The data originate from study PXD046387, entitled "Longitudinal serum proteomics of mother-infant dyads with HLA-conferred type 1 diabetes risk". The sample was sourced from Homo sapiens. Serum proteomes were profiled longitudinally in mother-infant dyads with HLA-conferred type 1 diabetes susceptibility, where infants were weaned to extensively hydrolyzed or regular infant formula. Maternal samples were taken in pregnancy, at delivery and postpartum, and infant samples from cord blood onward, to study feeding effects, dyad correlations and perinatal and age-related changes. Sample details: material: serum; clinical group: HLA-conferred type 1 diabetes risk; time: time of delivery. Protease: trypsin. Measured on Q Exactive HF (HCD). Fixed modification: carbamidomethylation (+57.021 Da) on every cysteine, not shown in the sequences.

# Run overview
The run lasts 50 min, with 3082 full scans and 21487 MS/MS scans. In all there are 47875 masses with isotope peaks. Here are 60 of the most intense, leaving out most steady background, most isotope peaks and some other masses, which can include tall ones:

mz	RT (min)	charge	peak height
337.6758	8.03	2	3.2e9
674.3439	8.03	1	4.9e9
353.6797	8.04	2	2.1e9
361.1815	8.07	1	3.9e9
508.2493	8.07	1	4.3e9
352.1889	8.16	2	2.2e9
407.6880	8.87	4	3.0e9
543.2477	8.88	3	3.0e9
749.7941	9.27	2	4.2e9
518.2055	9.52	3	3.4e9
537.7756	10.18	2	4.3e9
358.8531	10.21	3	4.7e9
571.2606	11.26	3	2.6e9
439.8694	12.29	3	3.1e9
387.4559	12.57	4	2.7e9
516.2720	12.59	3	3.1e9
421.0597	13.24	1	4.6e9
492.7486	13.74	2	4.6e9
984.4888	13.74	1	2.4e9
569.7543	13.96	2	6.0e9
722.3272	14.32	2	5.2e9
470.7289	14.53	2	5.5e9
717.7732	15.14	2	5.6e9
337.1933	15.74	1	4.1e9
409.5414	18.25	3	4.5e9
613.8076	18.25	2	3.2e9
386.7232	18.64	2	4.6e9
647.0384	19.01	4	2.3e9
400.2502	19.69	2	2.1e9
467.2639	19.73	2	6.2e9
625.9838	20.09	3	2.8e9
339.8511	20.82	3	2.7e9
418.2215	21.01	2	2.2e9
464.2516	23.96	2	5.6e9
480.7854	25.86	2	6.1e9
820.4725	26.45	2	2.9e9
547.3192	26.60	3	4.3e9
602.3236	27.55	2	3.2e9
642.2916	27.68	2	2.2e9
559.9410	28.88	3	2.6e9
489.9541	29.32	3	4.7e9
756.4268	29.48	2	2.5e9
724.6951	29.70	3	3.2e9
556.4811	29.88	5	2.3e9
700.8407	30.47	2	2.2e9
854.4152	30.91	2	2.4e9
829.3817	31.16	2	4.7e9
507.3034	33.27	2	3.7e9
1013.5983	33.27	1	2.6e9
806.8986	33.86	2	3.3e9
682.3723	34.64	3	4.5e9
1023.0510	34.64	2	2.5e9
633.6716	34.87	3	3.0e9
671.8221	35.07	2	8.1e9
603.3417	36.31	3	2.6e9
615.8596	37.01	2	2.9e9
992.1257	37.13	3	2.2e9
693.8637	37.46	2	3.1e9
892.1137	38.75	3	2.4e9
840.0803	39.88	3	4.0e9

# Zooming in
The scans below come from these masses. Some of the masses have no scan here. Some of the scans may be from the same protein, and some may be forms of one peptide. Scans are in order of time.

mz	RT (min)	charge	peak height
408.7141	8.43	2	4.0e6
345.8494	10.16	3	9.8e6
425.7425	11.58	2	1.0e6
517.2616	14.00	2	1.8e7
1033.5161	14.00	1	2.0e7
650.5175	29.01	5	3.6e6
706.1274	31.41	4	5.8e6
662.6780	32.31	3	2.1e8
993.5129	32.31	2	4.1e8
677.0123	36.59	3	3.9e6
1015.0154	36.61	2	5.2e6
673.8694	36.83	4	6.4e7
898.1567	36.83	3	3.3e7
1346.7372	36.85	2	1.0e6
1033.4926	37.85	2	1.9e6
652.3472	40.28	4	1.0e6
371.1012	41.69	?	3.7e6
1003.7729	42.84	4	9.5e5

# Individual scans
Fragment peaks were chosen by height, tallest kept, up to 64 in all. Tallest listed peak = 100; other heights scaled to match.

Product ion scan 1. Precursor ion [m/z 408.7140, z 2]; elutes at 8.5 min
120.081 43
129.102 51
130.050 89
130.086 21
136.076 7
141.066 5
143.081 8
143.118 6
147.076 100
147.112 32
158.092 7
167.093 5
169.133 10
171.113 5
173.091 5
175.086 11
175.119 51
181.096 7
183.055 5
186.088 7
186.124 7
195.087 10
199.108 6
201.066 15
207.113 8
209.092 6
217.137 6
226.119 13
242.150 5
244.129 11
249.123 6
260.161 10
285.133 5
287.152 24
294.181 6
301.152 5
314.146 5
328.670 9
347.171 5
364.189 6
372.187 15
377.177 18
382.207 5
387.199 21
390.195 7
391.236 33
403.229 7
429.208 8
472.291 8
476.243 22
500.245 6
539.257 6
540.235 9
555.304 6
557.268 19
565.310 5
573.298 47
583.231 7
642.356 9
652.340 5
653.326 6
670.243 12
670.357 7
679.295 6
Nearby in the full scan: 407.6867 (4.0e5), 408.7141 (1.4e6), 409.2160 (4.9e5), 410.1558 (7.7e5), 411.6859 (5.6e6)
Ion assignments:
y1-NH3+	130.05
y1+	147.08
b2-H2O+	226.12
y2-H2O+	242.15
b2+	244.13
y2+	260.16
b3+	301.15
int GQAG	314.15
b4+	429.21
b5+	500.25
b6-H2O+	539.26
b6-NH3+	540.24
b6+	557.27
y6+	573.30
a7+	642.36
b7-H2O+	652.34
b7-NH3+	653.33
b7+	670.36
Best hit: DKGQAGLQ (near certain)

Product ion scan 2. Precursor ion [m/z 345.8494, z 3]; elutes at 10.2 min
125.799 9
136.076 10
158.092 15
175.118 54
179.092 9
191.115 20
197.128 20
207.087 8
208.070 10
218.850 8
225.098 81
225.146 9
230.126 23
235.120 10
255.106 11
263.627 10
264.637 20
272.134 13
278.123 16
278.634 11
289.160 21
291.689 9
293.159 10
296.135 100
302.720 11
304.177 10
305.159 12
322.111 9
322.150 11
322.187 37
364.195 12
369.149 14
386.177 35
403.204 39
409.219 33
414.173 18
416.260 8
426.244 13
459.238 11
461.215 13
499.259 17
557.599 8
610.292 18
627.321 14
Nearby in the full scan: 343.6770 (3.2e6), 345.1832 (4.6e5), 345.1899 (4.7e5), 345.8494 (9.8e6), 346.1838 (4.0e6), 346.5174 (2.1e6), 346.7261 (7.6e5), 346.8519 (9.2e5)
Ion assignments:
y1-NH3+	158.09
y1+	175.12
b2-H2O+	207.09
b2+	225.10
y2-NH3+	272.13
b3-H2O+	278.12
y2+	289.16
b3+	296.14
int HAL	322.19
y3-NH3+	369.15
y3+	386.18
b4+	409.22
y4+	499.26
y5-NH3+	610.29
y5+	627.32
Best hit: SHALQLN(-nh3)NR (toss-up); alternatively SHALQLNN(-nh3)R (long shot)
The site of the modification is ambiguous.

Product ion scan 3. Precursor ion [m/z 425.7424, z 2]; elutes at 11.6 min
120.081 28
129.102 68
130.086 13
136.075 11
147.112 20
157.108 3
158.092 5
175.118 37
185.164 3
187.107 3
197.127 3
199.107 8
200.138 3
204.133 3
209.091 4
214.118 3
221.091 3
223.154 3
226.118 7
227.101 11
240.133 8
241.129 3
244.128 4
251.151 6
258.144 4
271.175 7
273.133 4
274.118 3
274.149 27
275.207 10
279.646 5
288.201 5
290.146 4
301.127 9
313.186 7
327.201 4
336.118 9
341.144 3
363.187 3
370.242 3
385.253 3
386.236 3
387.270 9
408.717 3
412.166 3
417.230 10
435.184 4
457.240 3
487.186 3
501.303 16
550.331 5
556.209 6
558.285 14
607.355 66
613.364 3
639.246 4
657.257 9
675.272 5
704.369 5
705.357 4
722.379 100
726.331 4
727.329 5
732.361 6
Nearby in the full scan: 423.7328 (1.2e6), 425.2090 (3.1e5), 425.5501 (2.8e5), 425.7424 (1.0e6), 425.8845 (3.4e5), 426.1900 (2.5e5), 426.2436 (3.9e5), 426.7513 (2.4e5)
Ion assignments:
Imm-Y	136.08
y1-H2O+	157.11
y1-NH3+	158.09
y1+	175.12
int GY	221.09
b2-H2O+	226.12
b2-NH3+	227.10
b2+	244.13
y2-NH3+	271.18
y2+	288.20
int DGY	336.12
y3-NH3+	370.24
y3+	387.27
parent-NH3++	417.23
int DGYV	435.18
y4+	550.33
y5+	607.36
y6-H2O+	704.37
y6-NH3+	705.36
y6+	722.38
Best hit: KDGYVLR (near certain)

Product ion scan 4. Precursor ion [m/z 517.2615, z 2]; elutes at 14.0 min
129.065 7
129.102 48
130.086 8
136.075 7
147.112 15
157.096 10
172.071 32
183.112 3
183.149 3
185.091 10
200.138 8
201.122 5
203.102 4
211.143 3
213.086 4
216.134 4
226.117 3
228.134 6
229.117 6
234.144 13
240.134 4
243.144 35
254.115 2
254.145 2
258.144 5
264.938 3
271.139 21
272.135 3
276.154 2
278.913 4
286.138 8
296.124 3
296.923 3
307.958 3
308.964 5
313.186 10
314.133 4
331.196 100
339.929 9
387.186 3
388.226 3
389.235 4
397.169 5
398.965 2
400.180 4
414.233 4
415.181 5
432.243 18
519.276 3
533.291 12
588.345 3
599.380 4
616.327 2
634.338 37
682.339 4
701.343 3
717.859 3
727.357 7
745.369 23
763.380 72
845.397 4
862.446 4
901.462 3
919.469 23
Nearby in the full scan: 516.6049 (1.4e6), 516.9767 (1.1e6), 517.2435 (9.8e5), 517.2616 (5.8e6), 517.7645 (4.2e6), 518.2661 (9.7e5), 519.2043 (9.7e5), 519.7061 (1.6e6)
Ion assignments:
y1-H2O+	129.10
y1-NH3+	130.09
y1+	147.11
int GV	157.10
b2+	172.07
int PS	185.09
int VE-CO	201.12
int TT	203.10
y2-H2O+	216.13
int VE	229.12
y2+	234.14
a3+	243.14
y5-H2O++	258.14
b3+	271.14
int GVE	286.14
y3-H2O+	313.19
y3+	331.20
int GVET	387.19
b4+	400.18
y4-H2O+	414.23
y4+	432.24
y5+	533.29
y6-H2O+	616.33
y6+	634.34
y7-H2O+	745.37
y7+	763.38
y8+	862.45
y9-H2O+	901.46
y9+	919.47
Best hit: (carb)-AGVETTTPSK (very likely)

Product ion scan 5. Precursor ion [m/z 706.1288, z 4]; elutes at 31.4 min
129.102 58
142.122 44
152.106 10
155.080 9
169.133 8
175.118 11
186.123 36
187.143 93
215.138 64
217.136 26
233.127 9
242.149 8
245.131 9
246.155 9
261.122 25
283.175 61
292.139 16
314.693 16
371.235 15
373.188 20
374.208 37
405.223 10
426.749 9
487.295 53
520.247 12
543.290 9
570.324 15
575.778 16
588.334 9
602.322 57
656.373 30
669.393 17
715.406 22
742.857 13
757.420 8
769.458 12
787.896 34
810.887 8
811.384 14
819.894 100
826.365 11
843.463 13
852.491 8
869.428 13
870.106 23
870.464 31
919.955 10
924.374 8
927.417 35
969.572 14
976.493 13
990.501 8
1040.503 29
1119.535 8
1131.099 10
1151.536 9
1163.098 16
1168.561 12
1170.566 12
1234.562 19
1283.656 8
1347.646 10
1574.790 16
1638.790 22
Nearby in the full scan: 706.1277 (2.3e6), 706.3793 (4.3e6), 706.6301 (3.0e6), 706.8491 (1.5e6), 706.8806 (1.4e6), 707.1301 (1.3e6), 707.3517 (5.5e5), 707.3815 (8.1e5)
Ion assignments:
int PG	155.08
y1+	175.12
int GK	186.12
a2+	187.14
b2+	215.14
int PY-CO	233.13
int QL	242.15
y2+	246.16
int PY	261.12
int PGK	283.18
int PGH	292.14
y3+	374.21
int PGHL	405.22
b8-H2O++	426.75
y4+	487.30
int PGHLD	520.25
int PGKPY	543.29
int PYILT	588.33
y5+	602.32
int PGKPYI	656.37
b13++	669.39
y6+	715.41
y12++	742.86
b7+	757.42
y14-CH4SO++	787.90
y14-H2O++	810.89
y14-NH3++	811.38
y14++	819.89
y7+	843.46
b8-H2O+	852.49
y15++	869.43
y16++	919.96
y17++	976.49
y8+	990.50
y9+	1119.54
y20-CH4SO++	1131.10
y20++	1163.10
y10-CH4SO+	1170.57
y10+	1234.56
y11-CH4SO+	1283.66
y11+	1347.65
y14-CH4SO+	1574.79
y14+	1638.79
Best hit: ITPGKPYILTVPGHLDEM(ox)QLDIQAR (near certain)
Further peaks fit a co-eluting peptide: MLQITNTGFEMK (2+), giving b2+ 245.13, b3+ 373.19, y8+ 927.42, y9+ 1040.50, y10+ 1168.56

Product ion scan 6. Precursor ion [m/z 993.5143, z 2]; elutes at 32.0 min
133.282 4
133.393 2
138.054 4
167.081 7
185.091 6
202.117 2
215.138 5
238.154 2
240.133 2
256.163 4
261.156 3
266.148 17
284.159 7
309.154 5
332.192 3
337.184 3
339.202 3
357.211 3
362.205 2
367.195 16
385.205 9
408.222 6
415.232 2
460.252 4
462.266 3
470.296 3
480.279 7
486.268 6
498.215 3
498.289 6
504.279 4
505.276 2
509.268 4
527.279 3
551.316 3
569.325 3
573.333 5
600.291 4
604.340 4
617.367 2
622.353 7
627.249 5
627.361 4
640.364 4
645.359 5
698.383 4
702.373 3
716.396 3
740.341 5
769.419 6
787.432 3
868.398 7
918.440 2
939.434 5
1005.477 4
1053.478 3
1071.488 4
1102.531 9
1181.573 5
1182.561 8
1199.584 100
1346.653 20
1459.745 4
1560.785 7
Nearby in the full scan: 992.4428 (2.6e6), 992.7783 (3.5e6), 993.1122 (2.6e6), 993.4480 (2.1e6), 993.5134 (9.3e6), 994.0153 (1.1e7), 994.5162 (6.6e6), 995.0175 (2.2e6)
Ion assignments:
int PS-H2O	167.08
int PS	185.09
int TL	215.14
b3+	240.13
y2+	261.16
int PSV-H2O	266.15
int PSV	284.16
b4-H2O+	309.15
y3+	332.19
int TLF	362.21
int PSVT	385.21
b5-H2O+	408.22
y4+	460.25
int PPSSE	498.22
int PSVTL	498.29
b6-H2O+	509.27
b6+	527.28
y5+	573.33
y11++	600.29
b7-H2O+	622.35
b7+	640.36
int PSVTLF	645.36
y6+	702.37
b8-H2O+	769.42
b8+	787.43
y8+	918.44
y9+	1005.48
y10+	1102.53
y11-H2O+	1181.57
y11-NH3+	1182.56
y11+	1199.58
y12+	1346.65
y13+	1459.75
y14+	1560.79
Best hit: AAPSVTLFPPSSEELQANK (near certain)

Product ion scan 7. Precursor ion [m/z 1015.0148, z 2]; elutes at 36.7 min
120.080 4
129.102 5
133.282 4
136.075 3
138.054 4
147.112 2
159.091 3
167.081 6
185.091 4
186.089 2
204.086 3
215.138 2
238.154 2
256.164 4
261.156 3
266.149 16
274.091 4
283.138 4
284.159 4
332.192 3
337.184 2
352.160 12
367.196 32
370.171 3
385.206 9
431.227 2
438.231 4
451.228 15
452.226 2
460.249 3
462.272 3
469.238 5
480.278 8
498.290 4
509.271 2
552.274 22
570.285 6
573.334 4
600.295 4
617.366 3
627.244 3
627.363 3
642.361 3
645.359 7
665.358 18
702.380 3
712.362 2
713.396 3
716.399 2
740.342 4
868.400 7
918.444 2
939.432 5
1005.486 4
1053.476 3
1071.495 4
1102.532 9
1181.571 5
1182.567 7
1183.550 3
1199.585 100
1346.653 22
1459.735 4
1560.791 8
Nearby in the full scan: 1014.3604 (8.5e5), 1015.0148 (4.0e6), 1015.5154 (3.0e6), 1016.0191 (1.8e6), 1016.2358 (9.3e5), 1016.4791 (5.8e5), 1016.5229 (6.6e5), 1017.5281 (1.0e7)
Relative to scan 6, this peptide measures about 43.00 Da heavier. Recurring here: that scan's y8+, y9+, y10+, y11+, y11++, y12+, y13+ and y14+. Shifted by that mass: scan 6's b3+ to 283.14, b6+ to 570.29.
Ion assignments:
Imm-F	120.08
y1-H2O+	129.10
y1+	147.11
int PS-H2O	167.08
int PS	185.09
b2+	186.09
int TL	215.14
y2+	261.16
int PSV-H2O	266.15
b3+	283.14
int PSV	284.16
y3+	332.19
b4-H2O+	352.16
b4+	370.17
int PSVT	385.21
b5-H2O+	451.23
y4+	460.25
b5+	469.24
int PSVTL	498.29
b6-H2O+	552.27
b6+	570.29
y5+	573.33
y11++	600.30
int PSVTLF	645.36
b7-H2O+	665.36
y6+	702.38
y8+	918.44
y9+	1005.49
y10+	1102.53
y11-H2O+	1181.57
y11-NH3+	1182.57
y11+	1199.59
y12+	1346.65
y13+	1459.74
y14+	1560.79
Best hit: (carb)-AAPSVTLFPPSSEELQANK (very likely)

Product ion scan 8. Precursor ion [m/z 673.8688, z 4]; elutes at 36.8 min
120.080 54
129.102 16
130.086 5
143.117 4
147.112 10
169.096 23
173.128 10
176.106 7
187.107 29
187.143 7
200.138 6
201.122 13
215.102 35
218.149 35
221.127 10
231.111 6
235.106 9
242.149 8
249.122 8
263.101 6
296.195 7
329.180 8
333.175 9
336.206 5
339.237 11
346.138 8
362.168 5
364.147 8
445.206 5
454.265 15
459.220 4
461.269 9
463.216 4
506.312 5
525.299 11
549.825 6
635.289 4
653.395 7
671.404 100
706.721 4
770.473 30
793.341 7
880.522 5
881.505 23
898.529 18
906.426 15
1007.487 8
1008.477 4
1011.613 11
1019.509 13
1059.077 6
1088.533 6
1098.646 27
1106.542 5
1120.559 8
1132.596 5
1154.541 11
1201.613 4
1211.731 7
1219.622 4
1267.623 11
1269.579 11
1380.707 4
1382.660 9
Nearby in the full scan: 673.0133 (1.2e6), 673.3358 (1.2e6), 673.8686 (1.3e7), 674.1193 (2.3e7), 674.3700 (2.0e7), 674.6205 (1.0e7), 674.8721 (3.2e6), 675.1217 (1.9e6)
Ion assignments:
Imm-F	120.08
y1-H2O+	129.10
y1-NH3+	130.09
y1+	147.11
a2+	187.11
y2-H2O+	200.14
y2-NH3+	201.12
b2+	215.10
y2+	218.15
int FT-CO	221.13
int FT-H2O	231.11
int DF-CO	235.11
int LQ	242.15
int FT	249.12
int DF	263.10
int SLQ	329.18
y3+	333.18
y6++	336.21
int PLK	339.24
int DFT-H2O	346.14
b3+	362.17
int DFT	364.15
b4-H2O+	445.21
int PLKD	454.27
y4+	461.27
b4+	463.22
y9++	506.31
int PLKDA	525.30
y10++	549.83
y6-H2O+	653.40
y6+	671.40
y7+	770.47
y8-H2O+	880.52
y8-NH3+	881.51
y8+	898.53
y9+	1011.61
y19++	1059.08
y10+	1098.65
y11+	1211.73
Best hit: VDFTLSSERDFALLSLQVPLKDAK (near certain)

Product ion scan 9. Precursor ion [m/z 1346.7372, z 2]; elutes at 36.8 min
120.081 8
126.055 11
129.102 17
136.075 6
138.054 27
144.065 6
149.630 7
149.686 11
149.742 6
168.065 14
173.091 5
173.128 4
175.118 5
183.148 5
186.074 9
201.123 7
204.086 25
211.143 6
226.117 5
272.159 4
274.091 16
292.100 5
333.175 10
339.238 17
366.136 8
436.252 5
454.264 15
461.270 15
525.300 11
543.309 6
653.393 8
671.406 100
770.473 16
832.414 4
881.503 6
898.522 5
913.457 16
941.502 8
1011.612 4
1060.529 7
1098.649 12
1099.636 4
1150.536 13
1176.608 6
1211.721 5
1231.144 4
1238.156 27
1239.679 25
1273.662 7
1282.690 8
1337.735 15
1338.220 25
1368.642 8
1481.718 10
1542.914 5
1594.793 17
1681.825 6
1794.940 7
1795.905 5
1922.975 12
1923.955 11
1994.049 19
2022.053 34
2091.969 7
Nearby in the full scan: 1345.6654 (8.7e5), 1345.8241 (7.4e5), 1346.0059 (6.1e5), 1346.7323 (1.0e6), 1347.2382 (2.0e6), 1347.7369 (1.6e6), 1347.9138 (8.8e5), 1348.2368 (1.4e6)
The same neutral mass as scan 8, in a different charge state and at about the same time. Shared peaks include scan 8's y3+, y4+, y6+, y7+, y8+, y9+, y10+ and y11+.
Ion assignments:
Imm-F	120.08
y1-H2O+	129.10
int PL-CO	183.15
y2-NH3+	201.12
int PL	211.14
y3+	333.18
int PLK	339.24
int PLKD	454.26
y4+	461.27
int PLKDA	525.30
y6-H2O+	653.39
y6+	671.41
y7+	770.47
b15-H2O++	832.41
y8-NH3+	881.50
y8+	898.52
y9+	1011.61
y10+	1098.65
b10+	1150.54
y11+	1211.72
y22-NH3++	1231.14
b22++	1238.16
y22++	1239.68
b23++	1273.66
parent-H2O++	1337.74
parent-NH3++	1338.22
b12+	1368.64
b13+	1481.72
y14+	1542.91
b14+	1594.79
b15+	1681.83
b16+	1794.94
b17+	1922.98
a18+	1994.05
b18+	2022.05
Best hit: VDFTLSSERDFALLSLQVPLKDAK (near certain)

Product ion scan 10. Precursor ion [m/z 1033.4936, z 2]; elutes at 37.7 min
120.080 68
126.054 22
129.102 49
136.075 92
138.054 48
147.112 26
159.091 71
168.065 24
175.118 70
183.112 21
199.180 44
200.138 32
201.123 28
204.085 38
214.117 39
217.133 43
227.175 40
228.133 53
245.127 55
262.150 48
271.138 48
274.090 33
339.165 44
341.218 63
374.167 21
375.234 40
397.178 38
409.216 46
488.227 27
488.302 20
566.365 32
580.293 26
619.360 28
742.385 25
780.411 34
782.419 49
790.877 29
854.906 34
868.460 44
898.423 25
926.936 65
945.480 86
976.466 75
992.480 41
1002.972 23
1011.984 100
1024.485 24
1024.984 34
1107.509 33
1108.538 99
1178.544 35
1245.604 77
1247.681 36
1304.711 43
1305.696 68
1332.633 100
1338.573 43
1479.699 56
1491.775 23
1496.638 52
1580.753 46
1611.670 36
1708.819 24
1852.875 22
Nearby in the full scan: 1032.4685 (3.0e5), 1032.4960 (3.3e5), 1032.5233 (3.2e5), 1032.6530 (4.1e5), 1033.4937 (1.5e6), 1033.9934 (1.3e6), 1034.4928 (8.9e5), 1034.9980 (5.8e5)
Ion assignments:
Imm-F	120.08
Imm-Y	136.08
y1+	175.12
int LS-H2O	183.11
int IL-CO	199.18
int LS	201.12
b2+	214.12
int IL	227.18
y2-NH3+	245.13
y2+	262.15
b3+	271.14
y3+	375.23
b5-H2O+	397.18
y5+	619.36
y6+	782.42
y12++	790.88
y14++	854.91
y15++	898.42
y16++	926.94
y7+	945.48
y17++	976.47
parent-H2O++	1024.49
parent-NH3++	1024.98
y8+	1108.54
y9+	1245.60
y10+	1332.63
y11+	1479.70
y12+	1580.75
y14+	1708.82
y16+	1852.88
Best hit: (carb)-AVGSGATFSHYYYMILSR (very likely)

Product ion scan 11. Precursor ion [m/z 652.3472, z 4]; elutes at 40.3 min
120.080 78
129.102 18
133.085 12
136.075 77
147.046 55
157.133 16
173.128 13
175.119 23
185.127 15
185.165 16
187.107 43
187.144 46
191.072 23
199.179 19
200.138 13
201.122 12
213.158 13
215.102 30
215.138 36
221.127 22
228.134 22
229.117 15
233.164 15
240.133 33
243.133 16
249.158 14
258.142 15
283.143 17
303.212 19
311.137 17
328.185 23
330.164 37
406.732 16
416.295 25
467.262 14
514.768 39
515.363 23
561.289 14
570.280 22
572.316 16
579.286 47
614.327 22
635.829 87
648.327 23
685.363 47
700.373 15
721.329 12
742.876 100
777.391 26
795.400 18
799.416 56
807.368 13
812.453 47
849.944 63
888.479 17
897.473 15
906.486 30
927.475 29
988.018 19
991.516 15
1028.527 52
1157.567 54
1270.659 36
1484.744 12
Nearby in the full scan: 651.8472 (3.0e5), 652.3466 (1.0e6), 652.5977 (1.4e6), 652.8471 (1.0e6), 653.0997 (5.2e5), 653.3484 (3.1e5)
Ion assignments:
Imm-F	120.08
y1-H2O+	129.10
Imm-Y	136.08
int SL-CO	173.13
int VL-CO	185.17
int DV-CO	187.11
int LT-CO	187.14
a3+	200.14
int SL	201.12
int VL	213.16
int DV	215.10
int LT	215.14
b3+	228.13
int LD	229.12
int LGS-H2O	240.13
int LE	243.13
int LGS	258.14
int FY-CO	283.14
y2+	303.21
int FY	311.14
int LDV	328.19
int TLD	330.16
y6++	406.73
y3+	416.30
b6-H2O+	467.26
y8++	514.77
y4+	515.36
y9-H2O++	570.28
y9++	579.29
b7-H2O+	614.33
y10++	635.83
y11++	685.36
y12++	742.88
b8-H2O+	777.39
b8+	795.40
y13++	799.42
y6+	812.45
y14++	849.94
y15-H2O++	897.47
y15++	906.49
y7+	927.48
y16++	988.02
b10-H2O+	991.52
y8+	1028.53
y9+	1157.57
y10+	1270.66
y12+	1484.74
Best hit: GGLGSLFYLTLDVLETDCHVLRK (near certain)

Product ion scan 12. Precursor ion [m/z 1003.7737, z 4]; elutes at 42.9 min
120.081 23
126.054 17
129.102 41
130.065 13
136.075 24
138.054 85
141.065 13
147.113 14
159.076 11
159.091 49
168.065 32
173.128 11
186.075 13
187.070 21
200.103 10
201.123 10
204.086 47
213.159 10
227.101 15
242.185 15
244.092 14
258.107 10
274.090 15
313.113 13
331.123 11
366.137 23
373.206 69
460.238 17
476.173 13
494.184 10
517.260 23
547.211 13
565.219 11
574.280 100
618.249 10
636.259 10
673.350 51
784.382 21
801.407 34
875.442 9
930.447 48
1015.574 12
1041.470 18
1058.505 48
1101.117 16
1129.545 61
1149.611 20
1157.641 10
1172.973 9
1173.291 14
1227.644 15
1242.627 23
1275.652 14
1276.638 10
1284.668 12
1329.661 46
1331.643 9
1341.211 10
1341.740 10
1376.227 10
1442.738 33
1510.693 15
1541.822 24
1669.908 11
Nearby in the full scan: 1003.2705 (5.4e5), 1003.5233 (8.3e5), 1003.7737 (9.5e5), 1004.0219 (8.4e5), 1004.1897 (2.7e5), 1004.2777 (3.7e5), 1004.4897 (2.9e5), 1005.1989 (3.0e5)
Ion assignments:
Imm-F	120.08
y1-H2O+	129.10
Imm-Y	136.08
y1+	147.11
a2+	159.08
Imm-W	159.09
int LS-CO	173.13
b2+	187.07
int AQ	200.10
int LS	201.12
int VL	213.16
int PE	227.10
int LK	242.19
b3+	244.09
int QE	258.11
b4-H2O+	313.11
b4+	331.12
y3+	373.21
y4+	460.24
b5-H2O+	476.17
b5+	494.18
y5+	517.26
b6-H2O+	547.21
b6+	565.22
y6+	574.28
b7-H2O+	618.25
b7+	636.26
y7+	673.35
y8-NH3+	784.38
y8+	801.41
y9+	930.45
y10-NH3+	1041.47
y10+	1058.51
y21++	1101.12
y11+	1129.55
y22++	1157.64
y33+++	1172.97
y12+	1242.63
b24-H2O++	1275.65
b24++	1284.67
y13+	1329.66
b25++	1341.21
y14+	1442.74
b15+	1510.69
y15+	1541.82
y16+	1669.91
Best hit: ADGSYAAWLSRGSSTWLTAFVLKVLSLAQEQVGGSPEK picked at isotope +2 (near certain)

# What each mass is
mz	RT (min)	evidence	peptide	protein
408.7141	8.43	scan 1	DKGQAGLQ	C4B (or a close relative)
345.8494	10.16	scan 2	SHALQLN(-nh3)NR (only a guess)	C4B (or a close relative), if the peptide is right
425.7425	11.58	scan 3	KDGYVLR	FETUB
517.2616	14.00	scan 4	(carb)-AGVETTTPSK	IGLC2 (or a close relative)
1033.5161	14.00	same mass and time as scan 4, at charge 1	(carb)-AGVETTTPSK	IGLC2 (or a close relative)
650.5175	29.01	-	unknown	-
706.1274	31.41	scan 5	ITPGKPYILTVPGHLDEM(ox)QLDIQAR	C4B (or a close relative)
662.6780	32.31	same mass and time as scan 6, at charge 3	AAPSVTLFPPSSEELQANK	IGLC2 (or a close relative)
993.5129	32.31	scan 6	AAPSVTLFPPSSEELQANK	IGLC2 (or a close relative)
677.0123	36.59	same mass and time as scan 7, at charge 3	(carb)-AAPSVTLFPPSSEELQANK	IGLC2 (or a close relative)
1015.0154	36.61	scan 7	(carb)-AAPSVTLFPPSSEELQANK	IGLC2 (or a close relative)
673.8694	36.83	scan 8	VDFTLSSERDFALLSLQVPLKDAK	C4B (or a close relative)
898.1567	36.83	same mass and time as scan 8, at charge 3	VDFTLSSERDFALLSLQVPLKDAK	C4B (or a close relative)
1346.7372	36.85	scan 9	VDFTLSSERDFALLSLQVPLKDAK	C4B (or a close relative)
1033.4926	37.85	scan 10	(carb)-AVGSGATFSHYYYMILSR	C4B (or a close relative)
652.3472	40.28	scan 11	GGLGSLFYLTLDVLETDCHVLRK	FETUB
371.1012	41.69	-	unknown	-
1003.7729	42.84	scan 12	ADGSYAAWLSRGSSTWLTAFVLKVLSLAQEQVGGSPEK picked at isotope +2	C4B

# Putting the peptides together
- Scans 1, 5, 8, 9, 10 and 12: 5 peptides of Complement C4-B (C4B, P0C0L5). These scans cover residues 72-95, 245-269, 495-512, 748-755 and 1062-1099 of its 1744 residues. 4 of the peptides could also come from a close relative. Scan 2 may belong here too.
- Scans 3 and 11: 2 peptides of Fetuin-B (FETUB, Q9UGM5). These scans cover residues 57-63 and 76-98 of its 382 residues.
- Scans 4, 6 and 7: 2 peptides of Immunoglobulin lambda constant 2 (IGLC2, P0DOY2). These scans cover residues 5-23 and 51-60 of its 106 residues. Each could also come from a close relative.